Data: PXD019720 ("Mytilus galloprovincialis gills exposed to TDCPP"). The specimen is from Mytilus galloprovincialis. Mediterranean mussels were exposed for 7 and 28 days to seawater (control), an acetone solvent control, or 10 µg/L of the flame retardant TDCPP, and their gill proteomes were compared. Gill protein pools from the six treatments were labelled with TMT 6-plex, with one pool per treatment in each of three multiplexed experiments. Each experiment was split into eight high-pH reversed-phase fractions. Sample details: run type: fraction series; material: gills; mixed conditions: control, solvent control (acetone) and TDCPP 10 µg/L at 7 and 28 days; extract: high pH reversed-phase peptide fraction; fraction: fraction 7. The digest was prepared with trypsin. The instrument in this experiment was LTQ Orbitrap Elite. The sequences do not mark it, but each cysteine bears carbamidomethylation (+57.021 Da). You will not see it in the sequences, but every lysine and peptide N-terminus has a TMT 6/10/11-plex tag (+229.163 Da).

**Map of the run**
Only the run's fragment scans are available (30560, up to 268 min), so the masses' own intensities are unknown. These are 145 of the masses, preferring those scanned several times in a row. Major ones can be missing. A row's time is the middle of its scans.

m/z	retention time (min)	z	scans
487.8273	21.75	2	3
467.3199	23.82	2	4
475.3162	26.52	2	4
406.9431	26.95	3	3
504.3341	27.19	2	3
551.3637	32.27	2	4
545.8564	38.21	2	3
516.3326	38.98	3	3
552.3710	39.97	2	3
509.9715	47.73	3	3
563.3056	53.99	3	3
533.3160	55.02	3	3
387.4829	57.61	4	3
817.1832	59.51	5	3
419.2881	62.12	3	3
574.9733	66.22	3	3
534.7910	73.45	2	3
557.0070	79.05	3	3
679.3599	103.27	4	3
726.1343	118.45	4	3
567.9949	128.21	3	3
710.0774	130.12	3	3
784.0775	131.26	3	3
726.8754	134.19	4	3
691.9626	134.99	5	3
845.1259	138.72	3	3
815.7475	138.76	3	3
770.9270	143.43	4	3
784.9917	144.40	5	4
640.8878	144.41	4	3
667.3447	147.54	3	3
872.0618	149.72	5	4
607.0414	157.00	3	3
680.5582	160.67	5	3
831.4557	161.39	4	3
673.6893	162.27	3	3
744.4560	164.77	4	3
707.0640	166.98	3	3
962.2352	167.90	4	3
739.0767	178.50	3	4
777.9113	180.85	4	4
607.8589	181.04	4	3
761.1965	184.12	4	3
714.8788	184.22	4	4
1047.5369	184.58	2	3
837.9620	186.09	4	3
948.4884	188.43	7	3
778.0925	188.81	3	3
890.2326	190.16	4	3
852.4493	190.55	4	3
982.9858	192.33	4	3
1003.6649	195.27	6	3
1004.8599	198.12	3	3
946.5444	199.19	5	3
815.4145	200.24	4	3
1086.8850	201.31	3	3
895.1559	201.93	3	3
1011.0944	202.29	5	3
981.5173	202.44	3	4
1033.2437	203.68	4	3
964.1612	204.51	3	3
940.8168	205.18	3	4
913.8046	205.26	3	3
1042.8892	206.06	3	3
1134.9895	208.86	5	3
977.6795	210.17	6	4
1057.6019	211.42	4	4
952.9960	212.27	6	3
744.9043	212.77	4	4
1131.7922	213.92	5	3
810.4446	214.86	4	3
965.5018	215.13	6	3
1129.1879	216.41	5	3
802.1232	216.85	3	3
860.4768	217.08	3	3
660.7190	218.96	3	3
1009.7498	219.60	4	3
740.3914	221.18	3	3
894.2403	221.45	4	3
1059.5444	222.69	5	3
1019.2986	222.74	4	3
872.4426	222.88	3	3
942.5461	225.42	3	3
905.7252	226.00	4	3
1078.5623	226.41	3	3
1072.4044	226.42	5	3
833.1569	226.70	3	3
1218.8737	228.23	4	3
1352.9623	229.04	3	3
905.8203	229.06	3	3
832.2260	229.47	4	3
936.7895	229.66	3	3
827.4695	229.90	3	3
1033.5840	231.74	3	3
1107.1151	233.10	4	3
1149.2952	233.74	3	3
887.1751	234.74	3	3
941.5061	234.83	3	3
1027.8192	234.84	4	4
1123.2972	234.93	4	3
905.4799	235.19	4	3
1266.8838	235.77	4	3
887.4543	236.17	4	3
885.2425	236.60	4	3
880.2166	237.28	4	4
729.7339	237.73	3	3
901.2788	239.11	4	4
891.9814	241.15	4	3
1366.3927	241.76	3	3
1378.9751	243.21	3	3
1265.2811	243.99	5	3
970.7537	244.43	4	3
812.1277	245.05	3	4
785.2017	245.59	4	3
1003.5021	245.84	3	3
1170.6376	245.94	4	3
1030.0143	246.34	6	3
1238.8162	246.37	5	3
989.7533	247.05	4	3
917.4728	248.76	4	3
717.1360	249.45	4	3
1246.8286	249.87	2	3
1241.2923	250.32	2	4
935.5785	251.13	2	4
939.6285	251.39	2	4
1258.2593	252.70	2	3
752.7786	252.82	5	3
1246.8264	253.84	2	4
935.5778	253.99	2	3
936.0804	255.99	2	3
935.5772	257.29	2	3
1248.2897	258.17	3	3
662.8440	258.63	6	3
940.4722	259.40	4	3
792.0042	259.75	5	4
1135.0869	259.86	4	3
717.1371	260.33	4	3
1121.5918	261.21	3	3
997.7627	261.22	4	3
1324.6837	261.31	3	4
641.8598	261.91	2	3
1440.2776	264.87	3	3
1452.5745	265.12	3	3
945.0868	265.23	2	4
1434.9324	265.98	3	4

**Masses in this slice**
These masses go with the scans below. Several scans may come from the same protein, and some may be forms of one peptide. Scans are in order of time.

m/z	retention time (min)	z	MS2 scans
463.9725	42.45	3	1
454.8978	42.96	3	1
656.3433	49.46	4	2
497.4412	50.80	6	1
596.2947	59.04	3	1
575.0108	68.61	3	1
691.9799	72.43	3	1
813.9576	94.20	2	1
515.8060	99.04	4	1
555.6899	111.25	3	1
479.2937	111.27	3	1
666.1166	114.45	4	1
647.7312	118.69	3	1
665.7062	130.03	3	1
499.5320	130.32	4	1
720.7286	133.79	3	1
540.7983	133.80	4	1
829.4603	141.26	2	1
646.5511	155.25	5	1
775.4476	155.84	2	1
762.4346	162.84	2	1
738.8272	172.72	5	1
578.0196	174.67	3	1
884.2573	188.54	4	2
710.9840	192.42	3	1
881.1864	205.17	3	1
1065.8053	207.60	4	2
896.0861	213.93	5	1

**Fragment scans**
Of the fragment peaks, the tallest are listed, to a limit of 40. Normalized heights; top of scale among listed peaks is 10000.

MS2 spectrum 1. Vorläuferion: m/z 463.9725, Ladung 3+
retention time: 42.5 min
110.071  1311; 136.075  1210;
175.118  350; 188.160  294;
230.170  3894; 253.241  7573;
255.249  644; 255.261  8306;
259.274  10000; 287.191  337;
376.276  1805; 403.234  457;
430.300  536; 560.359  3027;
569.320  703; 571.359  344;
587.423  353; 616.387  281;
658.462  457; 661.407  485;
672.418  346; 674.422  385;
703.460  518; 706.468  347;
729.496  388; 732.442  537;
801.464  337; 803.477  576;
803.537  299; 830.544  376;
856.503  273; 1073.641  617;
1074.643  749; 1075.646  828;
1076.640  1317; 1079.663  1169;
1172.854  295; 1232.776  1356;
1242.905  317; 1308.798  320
Sequence: KAATPSK
Match confidence: probable, 90%
Assigned peaks:
* 376.28 = y1
* 560.36 = y3
* 661.41 = y4
* 732.44 = y5
* 803.48 = y6
* 587.42 = b1
* 658.46 = b2
* 729.50 = b3
* 830.54 = b4
* 230.17 = whole tag

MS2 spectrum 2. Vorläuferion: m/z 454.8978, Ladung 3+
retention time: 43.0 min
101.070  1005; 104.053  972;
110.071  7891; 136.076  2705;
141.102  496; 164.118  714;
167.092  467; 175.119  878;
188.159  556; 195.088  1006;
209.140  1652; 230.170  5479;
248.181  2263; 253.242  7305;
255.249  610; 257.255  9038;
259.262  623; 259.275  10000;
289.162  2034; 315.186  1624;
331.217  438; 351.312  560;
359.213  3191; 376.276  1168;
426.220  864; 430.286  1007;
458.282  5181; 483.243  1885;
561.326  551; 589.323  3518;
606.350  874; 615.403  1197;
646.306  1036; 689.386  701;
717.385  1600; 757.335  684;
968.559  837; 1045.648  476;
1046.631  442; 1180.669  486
Sequence: EVMQYGHGGR
Match confidence: confident, 99%
Assigned peaks:
* 175.12 = y1
* 289.16 = y3
* 426.22 = y4
* 483.24 = y5
* 646.31 = y6
* 359.21 = b1
* 458.28 = b2
* 589.32 = b3
* 717.39 = b4
* 757.34 = y7-NH3
* 331.22 = a1
* 430.29 = a2
* 561.33 = a3
* 689.39 = a4
* 167.09 = GH-CO internal
* 195.09 = GH internal
* 101.07 = Q immonium
* 104.05 = M immonium
* 110.07 = H immonium
* 136.08 = Y immonium
* 230.17 = whole tag

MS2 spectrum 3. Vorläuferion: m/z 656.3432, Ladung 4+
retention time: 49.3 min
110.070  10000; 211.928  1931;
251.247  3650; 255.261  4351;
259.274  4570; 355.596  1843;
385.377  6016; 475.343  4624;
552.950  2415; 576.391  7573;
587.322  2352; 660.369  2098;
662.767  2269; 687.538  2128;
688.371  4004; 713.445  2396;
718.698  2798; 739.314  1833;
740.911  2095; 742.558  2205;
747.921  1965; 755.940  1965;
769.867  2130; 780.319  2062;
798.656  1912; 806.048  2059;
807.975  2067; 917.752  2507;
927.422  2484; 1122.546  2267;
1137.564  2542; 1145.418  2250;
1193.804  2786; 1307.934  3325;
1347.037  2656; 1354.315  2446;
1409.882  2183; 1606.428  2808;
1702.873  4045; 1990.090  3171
Sequence: DIETHGGTSHASVEGTTHTVK
Match confidence: probable, 90%
Assigned peaks:
* 475.34 = y2
* 576.39 = y3
* 713.45 = y4
* 587.32 = b3
* 688.37 = b4
* 110.07 = H immonium

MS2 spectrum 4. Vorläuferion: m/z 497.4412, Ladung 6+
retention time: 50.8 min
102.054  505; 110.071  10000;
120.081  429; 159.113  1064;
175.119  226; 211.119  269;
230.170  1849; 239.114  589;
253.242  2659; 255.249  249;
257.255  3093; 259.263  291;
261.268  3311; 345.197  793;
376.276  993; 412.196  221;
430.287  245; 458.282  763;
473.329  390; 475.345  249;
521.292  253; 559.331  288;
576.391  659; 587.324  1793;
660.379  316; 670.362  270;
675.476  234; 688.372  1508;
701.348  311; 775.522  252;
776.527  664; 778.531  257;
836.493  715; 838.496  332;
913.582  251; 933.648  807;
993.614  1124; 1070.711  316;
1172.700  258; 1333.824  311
Relative to scan 3, the neutral mass is about 357.26 Da heavier. Recurring here: that scan's b3 and b4. Shifted by that mass: that scan's y3 to 933.65 (y4 here), y4 to 1070.71 (y5 here).
Sequence: DIETHGGTSHASVEGTTHTVKK
Match confidence: probable, 90%
Assigned peaks:
* 376.28 = y1
* 933.65 = y4
* 1070.71 = y5
* 345.20 = b1
* 458.28 = b2
* 587.32 = b3
* 688.37 = b4
* 670.36 = b4-H2O
* 430.29 = a2
* 559.33 = a3
* 660.38 = a4
* 211.12 = TH-CO internal
* 239.11 = TH internal
* 102.05 = E immonium
* 110.07 = H immonium
* 230.17 = whole tag

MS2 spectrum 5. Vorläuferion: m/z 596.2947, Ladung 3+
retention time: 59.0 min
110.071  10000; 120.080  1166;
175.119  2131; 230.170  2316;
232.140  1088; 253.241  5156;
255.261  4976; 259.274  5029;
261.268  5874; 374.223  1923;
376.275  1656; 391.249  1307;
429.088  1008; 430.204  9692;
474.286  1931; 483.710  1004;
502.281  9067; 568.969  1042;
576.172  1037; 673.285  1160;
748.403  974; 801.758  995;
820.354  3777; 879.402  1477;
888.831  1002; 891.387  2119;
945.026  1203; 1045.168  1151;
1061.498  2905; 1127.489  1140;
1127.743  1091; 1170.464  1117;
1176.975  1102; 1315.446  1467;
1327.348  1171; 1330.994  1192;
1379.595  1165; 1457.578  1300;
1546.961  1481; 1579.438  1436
Sequence: SGQHSGLAFQDS(-18.01)EGR
Match confidence: probable, 85%
Assigned peaks:
* 175.12 = y1
* 232.14 = y2
* 430.20 = y4
* 673.29 = y6
* 820.35 = y7
* 891.39 = y8
* 1061.50 = y10
* 374.22 = b2
* 502.28 = b3
* 474.29 = a3
* 110.07 = H immonium
* 120.08 = F immonium
* 230.17 = whole tag

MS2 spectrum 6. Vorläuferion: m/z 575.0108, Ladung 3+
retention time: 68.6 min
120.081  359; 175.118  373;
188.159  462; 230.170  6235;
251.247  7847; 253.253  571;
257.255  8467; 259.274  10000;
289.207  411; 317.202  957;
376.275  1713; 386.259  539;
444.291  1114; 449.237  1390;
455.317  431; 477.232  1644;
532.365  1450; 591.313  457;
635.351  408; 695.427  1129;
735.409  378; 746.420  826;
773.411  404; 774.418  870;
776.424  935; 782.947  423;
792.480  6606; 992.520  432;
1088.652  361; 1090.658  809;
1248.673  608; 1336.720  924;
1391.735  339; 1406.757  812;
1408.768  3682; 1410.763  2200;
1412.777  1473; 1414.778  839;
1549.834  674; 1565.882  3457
Sequence: SCPKPYGVK
Match confidence: confident, 99%
Assigned peaks:
* 376.28 = y1
* 532.37 = y3
* 695.43 = y4
* 792.48 = y5
* 317.20 = b1
* 477.23 = b2
* 1248.67 = b7
* 289.21 = a1
* 449.24 = a2
* 230.17 = whole tag

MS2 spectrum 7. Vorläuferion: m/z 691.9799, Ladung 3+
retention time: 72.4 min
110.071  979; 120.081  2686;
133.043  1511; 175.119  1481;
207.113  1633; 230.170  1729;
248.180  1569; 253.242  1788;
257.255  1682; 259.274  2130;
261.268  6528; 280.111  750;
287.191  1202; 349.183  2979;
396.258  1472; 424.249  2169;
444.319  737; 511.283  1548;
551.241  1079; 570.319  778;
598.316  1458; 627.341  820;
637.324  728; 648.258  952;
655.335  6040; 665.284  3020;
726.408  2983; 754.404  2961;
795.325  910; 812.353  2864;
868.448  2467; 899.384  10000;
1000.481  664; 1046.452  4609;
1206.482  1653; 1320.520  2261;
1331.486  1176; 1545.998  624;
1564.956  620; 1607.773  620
Sequence: GHSSGVNCFSFNSDSSR
Match confidence: confident, 99%
Assigned peaks:
* 175.12 = y1
* 349.18 = y3
* 551.24 = y5
* 665.28 = y6
* 812.35 = y7
* 899.38 = y8
* 1046.45 = y9
* 1206.48 = y10
* 1320.52 = y11
* 287.19 = b1
* 424.25 = b2
* 511.28 = b3
* 598.32 = b4
* 655.34 = b5
* 754.40 = b6
* 868.45 = b7
* 648.26 = y6-NH3
* 795.33 = y7-NH3
* 637.32 = b5-H2O
* 396.26 = a2
* 570.32 = a4
* 627.34 = a5
* 726.41 = a6
* 110.07 = H immonium
* 120.08 = F immonium
* 133.04 = C(cam) immonium
* 230.17 = whole tag

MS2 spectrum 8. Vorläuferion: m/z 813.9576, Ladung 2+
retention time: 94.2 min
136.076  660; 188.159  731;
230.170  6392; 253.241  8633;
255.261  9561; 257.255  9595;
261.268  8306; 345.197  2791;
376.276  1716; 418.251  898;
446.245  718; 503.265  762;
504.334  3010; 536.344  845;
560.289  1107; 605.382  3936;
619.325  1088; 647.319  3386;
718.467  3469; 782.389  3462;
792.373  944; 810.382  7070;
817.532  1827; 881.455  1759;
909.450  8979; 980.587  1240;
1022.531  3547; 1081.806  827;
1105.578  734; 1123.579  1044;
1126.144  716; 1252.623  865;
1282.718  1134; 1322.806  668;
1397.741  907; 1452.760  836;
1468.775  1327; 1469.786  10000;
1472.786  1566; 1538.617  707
Sequence: DTGGSYVITQK
Match confidence: confident, 99%
Assigned peaks:
* 376.28 = y1
* 504.33 = y2
* 605.38 = y3
* 718.47 = y4
* 817.53 = y5
* 980.59 = y6
* 1282.72 = y10
* 345.20 = b1
* 446.25 = b2
* 503.27 = b3
* 560.29 = b4
* 647.32 = b5
* 810.38 = b6
* 909.45 = b7
* 1022.53 = b8
* 1123.58 = b9
* 792.37 = b6-H2O
* 1105.58 = b9-H2O
* 418.25 = a2
* 619.33 = a5
* 782.39 = a6
* 881.46 = a7
* 136.08 = Y immonium
* 230.17 = whole tag

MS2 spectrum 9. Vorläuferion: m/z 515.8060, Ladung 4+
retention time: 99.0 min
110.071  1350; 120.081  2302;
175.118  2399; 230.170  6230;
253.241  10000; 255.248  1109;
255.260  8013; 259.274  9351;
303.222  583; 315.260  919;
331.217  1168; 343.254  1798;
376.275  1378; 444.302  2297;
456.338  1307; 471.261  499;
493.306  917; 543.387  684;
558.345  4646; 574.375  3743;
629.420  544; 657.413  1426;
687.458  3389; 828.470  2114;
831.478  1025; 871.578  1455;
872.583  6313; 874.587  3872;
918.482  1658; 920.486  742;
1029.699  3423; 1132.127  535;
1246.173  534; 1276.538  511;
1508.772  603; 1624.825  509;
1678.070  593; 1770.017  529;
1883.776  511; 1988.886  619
Sequence: TINVFRDPNEIKR
Match confidence: confident, 99%
Assigned peaks:
* 175.12 = y1
* 493.31 = y6++
* 331.22 = b1
* 444.30 = b2
* 558.35 = b3
* 657.41 = b4
* 303.22 = a1
* 629.42 = a4
* 120.08 = F immonium
* 230.17 = whole tag

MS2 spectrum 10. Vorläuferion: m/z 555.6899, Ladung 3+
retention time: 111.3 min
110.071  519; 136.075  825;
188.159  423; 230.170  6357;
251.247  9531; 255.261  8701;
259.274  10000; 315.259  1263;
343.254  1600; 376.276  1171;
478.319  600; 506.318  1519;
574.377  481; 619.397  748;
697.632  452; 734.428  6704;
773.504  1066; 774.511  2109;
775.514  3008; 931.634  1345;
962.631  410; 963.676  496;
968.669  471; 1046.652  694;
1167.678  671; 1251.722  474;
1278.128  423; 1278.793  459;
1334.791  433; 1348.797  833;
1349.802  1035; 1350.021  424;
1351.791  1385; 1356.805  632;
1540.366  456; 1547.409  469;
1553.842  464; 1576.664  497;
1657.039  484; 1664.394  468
Sequence: LYLDPTKK
Match confidence: confident, 99%
Assigned peaks:
* 376.28 = y1
* 931.63 = y4
* 1046.65 = y5
* 343.25 = b1
* 506.32 = b2
* 619.40 = b3
* 734.43 = b4
* 315.26 = a1
* 478.32 = a2
* 136.08 = Y immonium
* 230.17 = whole tag

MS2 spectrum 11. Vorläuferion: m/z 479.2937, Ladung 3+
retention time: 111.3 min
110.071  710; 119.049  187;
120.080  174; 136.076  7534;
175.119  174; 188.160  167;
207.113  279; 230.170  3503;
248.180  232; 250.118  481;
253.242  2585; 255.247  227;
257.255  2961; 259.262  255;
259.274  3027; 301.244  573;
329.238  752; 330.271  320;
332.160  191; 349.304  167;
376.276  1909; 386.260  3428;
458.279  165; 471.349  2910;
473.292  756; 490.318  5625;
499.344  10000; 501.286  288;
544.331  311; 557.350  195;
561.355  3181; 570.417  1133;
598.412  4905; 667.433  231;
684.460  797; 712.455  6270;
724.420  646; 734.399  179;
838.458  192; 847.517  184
Sequence: VGLVNYANK
Match confidence: confident, 99%
Assigned peaks:
* 376.28 = y1
* 490.32 = y2
* 561.36 = y3
* 724.42 = y4
* 838.46 = y5
* 329.24 = b1
* 386.26 = b2
* 499.34 = b3
* 598.41 = b4
* 712.46 = b5
* 544.33 = y3-NH3
* 301.24 = a1
* 471.35 = a3
* 570.42 = a4
* 684.46 = a5
* 473.29 = precursor-H2O+++
* 136.08 = Y immonium
* 230.17 = whole tag

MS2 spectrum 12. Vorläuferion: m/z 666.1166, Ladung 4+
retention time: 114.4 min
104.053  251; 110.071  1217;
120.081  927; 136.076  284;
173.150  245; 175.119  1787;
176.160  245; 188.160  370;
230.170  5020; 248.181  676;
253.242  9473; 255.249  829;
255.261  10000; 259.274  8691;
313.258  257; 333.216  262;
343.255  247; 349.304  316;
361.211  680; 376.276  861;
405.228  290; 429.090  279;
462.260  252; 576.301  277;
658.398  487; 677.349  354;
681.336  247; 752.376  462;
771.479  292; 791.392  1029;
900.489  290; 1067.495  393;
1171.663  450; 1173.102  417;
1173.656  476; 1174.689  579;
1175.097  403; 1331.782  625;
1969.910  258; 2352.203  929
Sequence: MTGGTNFEQKKAFEMVR
Match confidence: probable, 90%
Assigned peaks:
* 175.12 = y1
* 405.23 = y3
* 681.34 = y5
* 752.38 = y6
* 361.21 = b1
* 462.26 = b2
* 576.30 = b4
* 677.35 = b5
* 791.39 = b6
* 1067.50 = b8
* 333.22 = a1
* 104.05 = M immonium
* 120.08 = F immonium
* 230.17 = whole tag

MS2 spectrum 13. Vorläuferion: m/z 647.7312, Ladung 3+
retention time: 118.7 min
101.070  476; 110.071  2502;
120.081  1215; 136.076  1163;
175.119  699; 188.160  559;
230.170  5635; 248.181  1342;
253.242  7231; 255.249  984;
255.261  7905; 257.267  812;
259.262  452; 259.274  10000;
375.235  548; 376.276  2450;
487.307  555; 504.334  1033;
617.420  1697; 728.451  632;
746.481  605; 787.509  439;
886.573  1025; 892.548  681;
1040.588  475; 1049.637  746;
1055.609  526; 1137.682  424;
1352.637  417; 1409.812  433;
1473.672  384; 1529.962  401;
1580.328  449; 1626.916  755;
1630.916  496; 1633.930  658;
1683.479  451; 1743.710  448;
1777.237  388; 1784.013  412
Sequence: AKEVYFQLQK
Match confidence: confident, 99%
Assigned peaks:
* 376.28 = y1
* 504.33 = y2
* 617.42 = y3
* 892.55 = y5
* 1055.61 = y6
* 787.51 = b3
* 886.57 = b4
* 1049.64 = b5
* 487.31 = y2-NH3
* 728.45 = y4-NH3
* 101.07 = Q immonium
* 120.08 = F immonium
* 136.08 = Y immonium
* 230.17 = whole tag

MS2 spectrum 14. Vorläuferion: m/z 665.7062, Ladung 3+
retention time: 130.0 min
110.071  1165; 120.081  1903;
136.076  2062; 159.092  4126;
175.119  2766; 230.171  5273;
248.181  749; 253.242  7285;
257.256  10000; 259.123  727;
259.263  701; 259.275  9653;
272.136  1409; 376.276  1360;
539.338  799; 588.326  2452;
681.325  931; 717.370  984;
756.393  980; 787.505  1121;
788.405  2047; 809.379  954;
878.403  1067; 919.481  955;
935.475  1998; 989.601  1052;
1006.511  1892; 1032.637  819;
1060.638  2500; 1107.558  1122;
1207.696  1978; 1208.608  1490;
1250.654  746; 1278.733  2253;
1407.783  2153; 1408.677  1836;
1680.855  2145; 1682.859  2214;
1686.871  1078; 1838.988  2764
Sequence: KAETTAFAEWINR
Match confidence: confident, 99%
Assigned peaks:
* 175.12 = y1
* 588.33 = y4
* 717.37 = y5
* 788.41 = y6
* 935.48 = y7
* 1006.51 = y8
* 1107.56 = y9
* 1208.61 = y10
* 1408.68 = y12
* 787.51 = b3
* 989.60 = b5
* 1060.64 = b6
* 1207.70 = b7
* 1278.73 = b8
* 1407.78 = b9
* 272.14 = y2-NH3
* 120.08 = F immonium
* 159.09 = W immonium
* 230.17 = whole tag

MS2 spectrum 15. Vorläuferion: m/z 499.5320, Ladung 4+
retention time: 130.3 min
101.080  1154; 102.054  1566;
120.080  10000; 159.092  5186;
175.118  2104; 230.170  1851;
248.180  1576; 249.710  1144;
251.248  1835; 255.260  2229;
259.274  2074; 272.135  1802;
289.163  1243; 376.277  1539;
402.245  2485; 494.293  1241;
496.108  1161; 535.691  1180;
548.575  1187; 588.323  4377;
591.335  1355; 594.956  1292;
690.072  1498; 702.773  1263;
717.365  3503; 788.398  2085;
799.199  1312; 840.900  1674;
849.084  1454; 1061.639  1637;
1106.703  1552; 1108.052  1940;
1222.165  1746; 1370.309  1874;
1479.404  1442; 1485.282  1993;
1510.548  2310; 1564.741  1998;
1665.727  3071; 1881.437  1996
Same neutral mass as scan 14, in a different charge state and at about the same time. Recurring here: that scan's y1, y4, y5 and y6.
Sequence: KAETTAFAEWINR
Match confidence: confident, 99%
Assigned peaks:
* 175.12 = y1
* 289.16 = y2
* 402.25 = y3
* 588.32 = y4
* 717.37 = y5
* 788.40 = y6
* 272.14 = y2-NH3
* 102.05 = E immonium
* 120.08 = F immonium
* 159.09 = W immonium
* 230.17 = whole tag

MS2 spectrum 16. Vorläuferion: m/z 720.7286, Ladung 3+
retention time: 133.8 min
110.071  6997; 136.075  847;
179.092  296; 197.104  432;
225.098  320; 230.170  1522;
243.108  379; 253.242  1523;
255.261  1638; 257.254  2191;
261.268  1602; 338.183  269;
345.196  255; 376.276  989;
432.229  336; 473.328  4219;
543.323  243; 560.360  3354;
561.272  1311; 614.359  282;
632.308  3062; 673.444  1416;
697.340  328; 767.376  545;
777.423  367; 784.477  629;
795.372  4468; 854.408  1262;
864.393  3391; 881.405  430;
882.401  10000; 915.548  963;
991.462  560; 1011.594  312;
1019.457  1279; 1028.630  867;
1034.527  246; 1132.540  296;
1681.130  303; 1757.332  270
Sequence: DSEAYSHLLNQISPK
Match confidence: confident, 99%
Assigned peaks:
* 376.28 = y1
* 473.33 = y2
* 560.36 = y3
* 673.44 = y4
* 915.55 = y6
* 1028.63 = y7
* 345.20 = b1
* 432.23 = b2
* 561.27 = b3
* 632.31 = b4
* 795.37 = b5
* 882.40 = b6
* 1019.46 = b7
* 1132.54 = b8
* 784.48 = y5-NH3
* 1011.59 = y7-NH3
* 864.39 = b6-H2O
* 767.38 = a5
* 854.41 = a6
* 991.46 = a7
* 197.10 = SH-CO internal
* 225.10 = SH internal
* 243.11 = NQ internal
* 338.18 = SHL internal
* 110.07 = H immonium
* 136.08 = Y immonium
* 230.17 = whole tag

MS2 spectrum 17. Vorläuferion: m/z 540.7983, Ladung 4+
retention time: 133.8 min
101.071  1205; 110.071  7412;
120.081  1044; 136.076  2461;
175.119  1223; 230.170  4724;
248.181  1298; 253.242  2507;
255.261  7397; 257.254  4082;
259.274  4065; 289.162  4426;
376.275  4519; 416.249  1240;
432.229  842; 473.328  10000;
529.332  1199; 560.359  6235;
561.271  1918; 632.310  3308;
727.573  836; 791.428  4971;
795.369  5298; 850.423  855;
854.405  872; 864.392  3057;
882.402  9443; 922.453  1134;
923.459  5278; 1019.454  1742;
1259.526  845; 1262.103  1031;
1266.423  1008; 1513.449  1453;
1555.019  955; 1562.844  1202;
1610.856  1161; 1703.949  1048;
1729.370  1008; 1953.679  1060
Same neutral mass as scan 16, in a different charge state and at about the same time. Shared peaks include that scan's b3, b4, b5, b6, b7, y1, y2 and y3.
Sequence: DSEAYSHLLNQISPK
Match confidence: confident, 99%
Assigned peaks:
* 376.28 = y1
* 473.33 = y2
* 560.36 = y3
* 432.23 = b2
* 561.27 = b3
* 632.31 = b4
* 795.37 = b5
* 882.40 = b6
* 1019.45 = b7
* 864.39 = b6-H2O
* 854.41 = a6
* 101.07 = Q immonium
* 110.07 = H immonium
* 136.08 = Y immonium
* 230.17 = whole tag

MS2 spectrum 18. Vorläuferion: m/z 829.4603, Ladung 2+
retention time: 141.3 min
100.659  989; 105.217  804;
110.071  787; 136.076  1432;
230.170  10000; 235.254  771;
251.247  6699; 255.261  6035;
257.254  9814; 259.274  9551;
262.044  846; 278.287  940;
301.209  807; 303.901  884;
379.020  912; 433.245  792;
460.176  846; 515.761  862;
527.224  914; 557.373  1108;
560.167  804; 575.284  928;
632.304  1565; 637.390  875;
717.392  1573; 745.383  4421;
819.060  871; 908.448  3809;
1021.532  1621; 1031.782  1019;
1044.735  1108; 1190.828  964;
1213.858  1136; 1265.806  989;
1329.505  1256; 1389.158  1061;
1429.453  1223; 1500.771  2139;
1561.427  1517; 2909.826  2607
Sequence: ACNGLYIFNK
Match confidence: confident, 99%
Assigned peaks:
* 637.39 = y3
* 301.21 = b1
* 575.28 = b3
* 632.30 = b4
* 745.38 = b5
* 908.45 = b6
* 1021.53 = b7
* 433.25 = a2
* 717.39 = a5
* 136.08 = Y immonium
* 230.17 = whole tag

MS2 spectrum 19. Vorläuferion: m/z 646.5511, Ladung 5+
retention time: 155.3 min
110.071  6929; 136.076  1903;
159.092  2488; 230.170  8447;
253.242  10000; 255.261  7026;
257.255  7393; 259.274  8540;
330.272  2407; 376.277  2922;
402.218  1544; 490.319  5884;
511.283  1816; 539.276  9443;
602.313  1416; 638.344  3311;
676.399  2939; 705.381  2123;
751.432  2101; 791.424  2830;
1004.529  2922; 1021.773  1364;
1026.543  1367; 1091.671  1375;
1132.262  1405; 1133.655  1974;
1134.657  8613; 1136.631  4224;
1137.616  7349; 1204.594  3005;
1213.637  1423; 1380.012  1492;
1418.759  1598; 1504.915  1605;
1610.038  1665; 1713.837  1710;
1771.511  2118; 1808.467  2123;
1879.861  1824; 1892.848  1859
Sequence: DGHVIFQLYDHIKPGCVDWNK
Match confidence: confident, 99%
Assigned peaks:
* 376.28 = y1
* 490.32 = y2
* 676.40 = y3
* 791.42 = y4
* 1204.59 = y8
* 402.22 = b2
* 539.28 = b3
* 638.34 = b4
* 751.43 = b5
* 1026.54 = b7
* 511.28 = a3
* 110.07 = H immonium
* 136.08 = Y immonium
* 159.09 = W immonium
* 230.17 = whole tag

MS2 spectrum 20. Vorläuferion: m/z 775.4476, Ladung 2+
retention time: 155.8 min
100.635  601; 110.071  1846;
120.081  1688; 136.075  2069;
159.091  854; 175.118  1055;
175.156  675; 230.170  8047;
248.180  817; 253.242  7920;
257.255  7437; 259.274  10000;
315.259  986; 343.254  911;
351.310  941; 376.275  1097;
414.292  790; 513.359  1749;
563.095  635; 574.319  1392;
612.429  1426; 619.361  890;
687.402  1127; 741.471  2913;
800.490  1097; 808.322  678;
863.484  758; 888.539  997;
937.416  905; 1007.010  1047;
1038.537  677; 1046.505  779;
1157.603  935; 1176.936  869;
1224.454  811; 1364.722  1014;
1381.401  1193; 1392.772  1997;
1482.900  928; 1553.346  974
Sequence: IACLLMENK
Match confidence: probable, 90%
Assigned peaks:
* 376.28 = y1
* 619.36 = y3
* 863.48 = y5
* 343.25 = b1
* 414.29 = b2
* 574.32 = b3
* 687.40 = b4
* 800.49 = b5
* 315.26 = a1
* 230.17 = whole tag

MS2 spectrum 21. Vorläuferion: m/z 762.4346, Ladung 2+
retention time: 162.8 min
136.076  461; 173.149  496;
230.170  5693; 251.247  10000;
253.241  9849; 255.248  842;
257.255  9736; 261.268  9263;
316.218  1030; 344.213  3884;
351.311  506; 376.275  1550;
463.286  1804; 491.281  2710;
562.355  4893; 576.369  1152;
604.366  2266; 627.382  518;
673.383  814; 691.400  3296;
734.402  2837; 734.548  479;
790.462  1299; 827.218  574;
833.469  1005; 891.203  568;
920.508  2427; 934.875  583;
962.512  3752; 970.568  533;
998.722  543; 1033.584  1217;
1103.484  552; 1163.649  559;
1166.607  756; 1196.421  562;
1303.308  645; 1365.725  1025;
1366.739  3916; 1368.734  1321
Sequence: NFLSVGDWK
Match confidence: confident, 99%
Assigned peaks:
* 376.28 = y1
* 562.36 = y2
* 734.40 = y4
* 833.47 = y5
* 920.51 = y6
* 1033.58 = y7
* 344.21 = b1
* 491.28 = b2
* 604.37 = b3
* 691.40 = b4
* 790.46 = b5
* 962.51 = b7
* 673.38 = b4-H2O
* 316.22 = a1
* 463.29 = a2
* 576.37 = a3
* 230.17 = whole tag

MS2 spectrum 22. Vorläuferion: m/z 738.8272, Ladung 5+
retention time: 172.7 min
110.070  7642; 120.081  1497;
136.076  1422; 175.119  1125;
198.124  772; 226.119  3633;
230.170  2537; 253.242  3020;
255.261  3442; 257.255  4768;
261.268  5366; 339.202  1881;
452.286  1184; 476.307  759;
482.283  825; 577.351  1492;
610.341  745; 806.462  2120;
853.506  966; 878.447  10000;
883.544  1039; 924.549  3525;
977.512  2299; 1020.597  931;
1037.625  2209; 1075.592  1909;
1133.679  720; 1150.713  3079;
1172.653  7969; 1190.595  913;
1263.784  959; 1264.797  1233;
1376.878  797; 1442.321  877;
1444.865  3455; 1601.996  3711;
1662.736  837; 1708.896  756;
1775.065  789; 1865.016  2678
Sequence: TITKDELFTIEDSHPQIILIAYTGKR
Match confidence: probable, 90%
Assigned peaks:
* 175.12 = y1
* 853.51 = y5
* 924.55 = y6
* 1037.63 = y7
* 1150.71 = y8
* 1263.78 = y9
* 1376.88 = y10
* 1602.00 = y12
* 1865.02 = b12
* 1172.65 = b25+++
* 1020.60 = y7-NH3
* 1133.68 = y8-NH3
* 198.12 = PQ-CO internal
* 226.12 = PQ internal
* 339.20 = PQI internal
* 452.29 = PQII internal
* 110.07 = H immonium
* 120.08 = F immonium
* 136.08 = Y immonium
* 230.17 = whole tag
* 1264.80 = y9 13C

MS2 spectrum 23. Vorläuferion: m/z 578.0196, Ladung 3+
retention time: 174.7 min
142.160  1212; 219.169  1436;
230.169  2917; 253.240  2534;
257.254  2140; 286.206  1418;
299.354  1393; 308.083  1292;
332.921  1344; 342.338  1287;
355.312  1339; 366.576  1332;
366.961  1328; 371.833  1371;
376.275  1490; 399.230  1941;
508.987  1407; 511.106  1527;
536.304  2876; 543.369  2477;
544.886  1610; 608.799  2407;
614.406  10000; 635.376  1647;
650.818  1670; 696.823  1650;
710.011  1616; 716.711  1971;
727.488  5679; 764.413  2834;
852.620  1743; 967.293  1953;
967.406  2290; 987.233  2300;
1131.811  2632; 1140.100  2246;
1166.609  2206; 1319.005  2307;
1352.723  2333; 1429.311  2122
Sequence: LTVALLQEVCK
Match confidence: confident, 99%
Assigned peaks:
* 376.28 = y1
* 536.30 = y2
* 635.38 = y3
* 764.41 = y4
* 543.37 = b3
* 614.41 = b4
* 727.49 = b5
* 230.17 = whole tag

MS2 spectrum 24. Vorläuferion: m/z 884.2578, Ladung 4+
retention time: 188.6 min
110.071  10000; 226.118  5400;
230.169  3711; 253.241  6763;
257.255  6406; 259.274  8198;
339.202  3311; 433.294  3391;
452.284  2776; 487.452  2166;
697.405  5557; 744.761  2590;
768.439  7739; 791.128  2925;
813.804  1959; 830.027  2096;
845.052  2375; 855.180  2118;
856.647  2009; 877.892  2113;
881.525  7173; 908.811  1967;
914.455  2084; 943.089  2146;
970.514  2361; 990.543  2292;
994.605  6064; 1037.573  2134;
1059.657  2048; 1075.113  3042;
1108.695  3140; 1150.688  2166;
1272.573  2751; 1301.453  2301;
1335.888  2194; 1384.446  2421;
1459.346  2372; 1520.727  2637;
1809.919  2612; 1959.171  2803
Compared with scan 22, the neutral mass is about 156.10 Da lighter. Shifted by that mass: that scan's y5 to 697.41 (y4 here), y6 to 768.44 (y5 here), y7 to 881.53 (y6 here), y8 to 994.61 (y7 here).
Sequence: TITKDELFTIEDSHPQIILIAYTGK
Match confidence: possible, 60%
Assigned peaks:
* 433.29 = y2
* 697.41 = y4
* 768.44 = y5
* 881.53 = y6
* 994.61 = y7
* 339.20 = PQI internal
* 452.28 = PQII internal
* 110.07 = H immonium
* 230.17 = whole tag

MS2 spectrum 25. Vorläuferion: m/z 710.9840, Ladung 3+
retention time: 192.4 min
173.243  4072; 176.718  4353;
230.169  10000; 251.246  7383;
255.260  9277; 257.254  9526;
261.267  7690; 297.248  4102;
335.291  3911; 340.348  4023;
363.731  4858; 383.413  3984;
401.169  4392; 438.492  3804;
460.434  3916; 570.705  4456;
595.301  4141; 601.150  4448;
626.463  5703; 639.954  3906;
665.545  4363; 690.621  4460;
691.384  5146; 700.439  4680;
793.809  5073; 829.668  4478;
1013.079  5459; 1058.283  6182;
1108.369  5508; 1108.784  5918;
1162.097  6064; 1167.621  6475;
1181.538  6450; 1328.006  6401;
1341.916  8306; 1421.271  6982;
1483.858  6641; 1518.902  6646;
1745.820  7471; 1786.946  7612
Sequence: no confident match

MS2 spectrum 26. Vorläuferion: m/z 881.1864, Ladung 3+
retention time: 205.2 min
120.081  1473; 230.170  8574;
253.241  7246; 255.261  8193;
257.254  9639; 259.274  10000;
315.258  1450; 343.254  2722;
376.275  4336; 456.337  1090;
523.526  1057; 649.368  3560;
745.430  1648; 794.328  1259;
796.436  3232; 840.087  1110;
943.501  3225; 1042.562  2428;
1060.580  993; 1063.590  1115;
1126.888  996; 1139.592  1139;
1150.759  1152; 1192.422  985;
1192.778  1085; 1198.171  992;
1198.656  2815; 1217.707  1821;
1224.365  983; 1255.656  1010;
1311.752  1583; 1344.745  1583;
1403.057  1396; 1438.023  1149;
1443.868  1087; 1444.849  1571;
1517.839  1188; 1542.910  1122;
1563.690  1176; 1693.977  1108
Sequence: IISSDKDLIGVVFFGTDK
Match confidence: confident, 99%
Assigned peaks:
* 376.28 = y1
* 649.37 = y4
* 796.44 = y5
* 943.50 = y6
* 1042.56 = y7
* 1198.66 = y9
* 1311.75 = y10
* 343.25 = b1
* 456.34 = b2
* 745.43 = b5
* 1217.71 = b7
* 1443.87 = b9
* 315.26 = a1
* 120.08 = F immonium
* 230.17 = whole tag

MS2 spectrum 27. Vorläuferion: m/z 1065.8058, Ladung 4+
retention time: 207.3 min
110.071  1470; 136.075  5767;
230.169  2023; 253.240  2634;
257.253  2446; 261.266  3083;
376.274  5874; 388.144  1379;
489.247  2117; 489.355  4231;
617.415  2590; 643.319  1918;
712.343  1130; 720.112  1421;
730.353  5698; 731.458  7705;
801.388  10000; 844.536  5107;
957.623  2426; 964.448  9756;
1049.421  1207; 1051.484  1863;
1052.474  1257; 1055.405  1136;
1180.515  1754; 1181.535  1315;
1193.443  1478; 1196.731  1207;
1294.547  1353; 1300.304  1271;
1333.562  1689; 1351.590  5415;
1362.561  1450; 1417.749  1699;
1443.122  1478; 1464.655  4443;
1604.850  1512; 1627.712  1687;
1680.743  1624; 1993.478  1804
Sequence: DSGPGSAYSEGGGLYALGLIHANHGGEITEYLLNQLK
Match confidence: probable, 90%
Assigned peaks:
* 376.27 = y1
* 489.36 = y2
* 617.42 = y3
* 731.46 = y4
* 844.54 = y5
* 957.62 = y6
* 489.25 = b3
* 643.32 = b5
* 730.35 = b6
* 801.39 = b7
* 964.45 = b8
* 1051.48 = b9
* 1180.52 = b10
* 1294.55 = b12
* 1351.59 = b13
* 1464.66 = b14
* 1627.71 = b15
* 712.34 = b6-H2O
* 1333.56 = b13-H2O
* 1680.74 = b16-H2O
* 110.07 = H immonium
* 136.08 = Y immonium
* 230.17 = whole tag

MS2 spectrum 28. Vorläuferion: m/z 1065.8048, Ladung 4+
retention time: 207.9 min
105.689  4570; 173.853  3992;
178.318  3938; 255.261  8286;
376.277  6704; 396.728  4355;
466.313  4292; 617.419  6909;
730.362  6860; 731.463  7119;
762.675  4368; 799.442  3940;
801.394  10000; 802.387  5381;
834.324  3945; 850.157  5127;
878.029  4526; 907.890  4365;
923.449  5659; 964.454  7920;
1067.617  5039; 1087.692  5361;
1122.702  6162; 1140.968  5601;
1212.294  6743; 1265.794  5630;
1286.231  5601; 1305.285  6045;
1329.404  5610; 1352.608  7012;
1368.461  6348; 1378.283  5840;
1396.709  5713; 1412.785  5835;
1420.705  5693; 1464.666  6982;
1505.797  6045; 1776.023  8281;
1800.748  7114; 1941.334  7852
The same precursor as scan 27. The peaks in common include scan 27's b6, b7, b8, y1, y3 and y4.
Sequence: DSGPGSAYSEGGGLYALGLIHANHGGEITEYLLNQLK
Match confidence: possible, 60%
Assigned peaks:
* 376.28 = y1
* 617.42 = y3
* 731.46 = y4
* 730.36 = b6
* 801.39 = b7
* 964.45 = b8

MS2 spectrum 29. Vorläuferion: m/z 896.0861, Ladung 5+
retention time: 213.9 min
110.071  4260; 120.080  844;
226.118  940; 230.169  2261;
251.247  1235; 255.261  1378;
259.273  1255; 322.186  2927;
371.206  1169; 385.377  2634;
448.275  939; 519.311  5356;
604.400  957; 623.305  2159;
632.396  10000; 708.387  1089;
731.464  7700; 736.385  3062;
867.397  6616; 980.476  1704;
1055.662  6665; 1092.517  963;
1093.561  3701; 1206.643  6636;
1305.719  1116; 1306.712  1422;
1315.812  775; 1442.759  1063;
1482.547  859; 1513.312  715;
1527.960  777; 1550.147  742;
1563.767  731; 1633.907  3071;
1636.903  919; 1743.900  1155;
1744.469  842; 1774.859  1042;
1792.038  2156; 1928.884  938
Sequence: FAALVPQEEELDEHKVQITPPGFHVIILPFADDFR
Match confidence: probable, 90%
Assigned peaks:
* 322.19 = y2
* 867.40 = y7
* 980.48 = y8
* 1093.56 = y9
* 1206.64 = y10
* 1305.72 = y11
* 1442.76 = y12
* 1743.90 = y15
* 448.28 = b2
* 519.31 = b3
* 632.40 = b4
* 731.46 = b5
* 604.40 = a4
* 226.12 = PQ internal
* 110.07 = H immonium
* 120.08 = F immonium
* 230.17 = whole tag
* 1306.71 = y11 13C

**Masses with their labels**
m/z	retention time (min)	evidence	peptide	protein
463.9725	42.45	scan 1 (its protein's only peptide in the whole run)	KAATPSK	Uncharacterized protein (A0A8B6CTR6) (rests on one peptide)
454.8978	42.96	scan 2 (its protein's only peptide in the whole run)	EVMQYGHGGR	Endoplasmic reticulum-Golgi intermediate compartment protein 1 (A0A8B6EDP9) (rests on one peptide)
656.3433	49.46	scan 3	DIETHGGTSHASVEGTTHTVK	Plastin-3 (A0A8B6C763)
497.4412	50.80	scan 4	DIETHGGTSHASVEGTTHTVKK	Plastin-3 (A0A8B6C763)
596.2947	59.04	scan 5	SGQHSGLAFQDS(-18.01)EGR	Fascin (A0A8B6FU64)
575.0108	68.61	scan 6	SCPKPYGVK	DNA helicase (A0A8B6G8E2)
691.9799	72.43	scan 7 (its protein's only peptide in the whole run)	GHSSGVNCFSFNSDSSR	Transducin beta-like protein 2 (A0A8B6FIK6) (rests on one peptide)
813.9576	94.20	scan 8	DTGGSYVITQK	Dyp-type peroxidase C-terminal domain-containing protein (A0A8B6GYJ9)
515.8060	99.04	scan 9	TINVFRDPNEIKR	Dynein intermediate chain 2, axonemal (A0A8B6HJV7)
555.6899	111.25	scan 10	LYLDPTKK	Dynein intermediate chain 2, axonemal (A0A8B6HJV7)
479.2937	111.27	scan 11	VGLVNYANK	Fascin (A0A8B6FU64)
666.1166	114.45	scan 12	MTGGTNFEQKKAFEMVR	Dyp-type peroxidase C-terminal domain-containing protein (A0A8B6GYJ9)
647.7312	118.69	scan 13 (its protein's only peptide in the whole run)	AKEVYFQLQK	WAPL domain-containing protein (A0A8B6F3G6) (rests on one peptide)
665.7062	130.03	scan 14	KAETTAFAEWINR	Plastin-3 (A0A8B6C763)
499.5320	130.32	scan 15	KAETTAFAEWINR	Plastin-3 (A0A8B6C763)
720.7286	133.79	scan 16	DSEAYSHLLNQISPK	Plastin-3 (A0A8B6C763)
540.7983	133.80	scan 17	DSEAYSHLLNQISPK	Plastin-3 (A0A8B6C763)
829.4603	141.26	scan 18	ACNGLYIFNK	Fascin (A0A8B6FU64)
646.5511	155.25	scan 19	DGHVIFQLYDHIKPGCVDWNK	Plastin-3 (A0A8B6C763)
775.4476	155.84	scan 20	IACLLMENK	RING-type E3 ubiquitin transferase (A0A8B6ES16)
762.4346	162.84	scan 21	NFLSVGDWK	Dynein intermediate chain 2, axonemal (A0A8B6HJV7)
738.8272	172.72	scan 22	TITKDELFTIEDSHPQIILIAYTGKR	Fascin (A0A8B6FU64)
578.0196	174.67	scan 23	LTVALLQEVCK	DNA helicase (A0A8B6G8E2)
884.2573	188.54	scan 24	TITKDELFTIEDSHPQIILIAYTGK (uncertain)	Fascin (A0A8B6FU64), if the peptide is right
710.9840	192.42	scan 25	not assigned	-
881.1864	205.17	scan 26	IISSDKDLIGVVFFGTDK	DNA helicase (A0A8B6G8E2)
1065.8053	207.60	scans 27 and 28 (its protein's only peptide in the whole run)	DSGPGSAYSEGGGLYALGLIHANHGGEITEYLLNQLK	26S proteasome regulatory subunit N2 (A0A8B6FQD5) (rests on one peptide)
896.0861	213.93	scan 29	FAALVPQEEELDEHKVQITPPGFHVIILPFADDFR	DNA helicase (A0A8B6G8E2)

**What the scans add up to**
- Scans 3, 4, 14, 15, 16, 17 and 19: 5 peptides of Plastin-3 (MGAL_10B016256, A0A8B6C763). These scans cover residues 99-132, 297-311 and 414-434 of its 623 residues.
- Scans 5, 11, 18 and 22: 4 peptides of Fascin (MGAL_10B027908, A0A8B6FU64). These scans cover residues 17-25, 219-233, 250-275 and 354-363 of its 502 residues. Scan 24 may belong here too.
- Scans 6, 23, 26 and 29: 4 peptides of DNA helicase (MGAL_10B081820, A0A8B6G8E2). These scans cover residues 68-85, 271-279, 402-436 and 568-578 of its 602 residues.
- Scans 8 and 12: 2 peptides of Dyp-type peroxidase C-terminal domain-containing protein (MGAL_10B038734, A0A8B6GYJ9). These scans cover residues 246-256 and 298-314 of its 385 residues.
- Scans 9, 10 and 21: 3 peptides of Dynein intermediate chain 2, axonemal (MGAL_10B003073, A0A8B6HJV7). These scans cover residues 150-162, 303-310 and 378-386 of its 614 residues.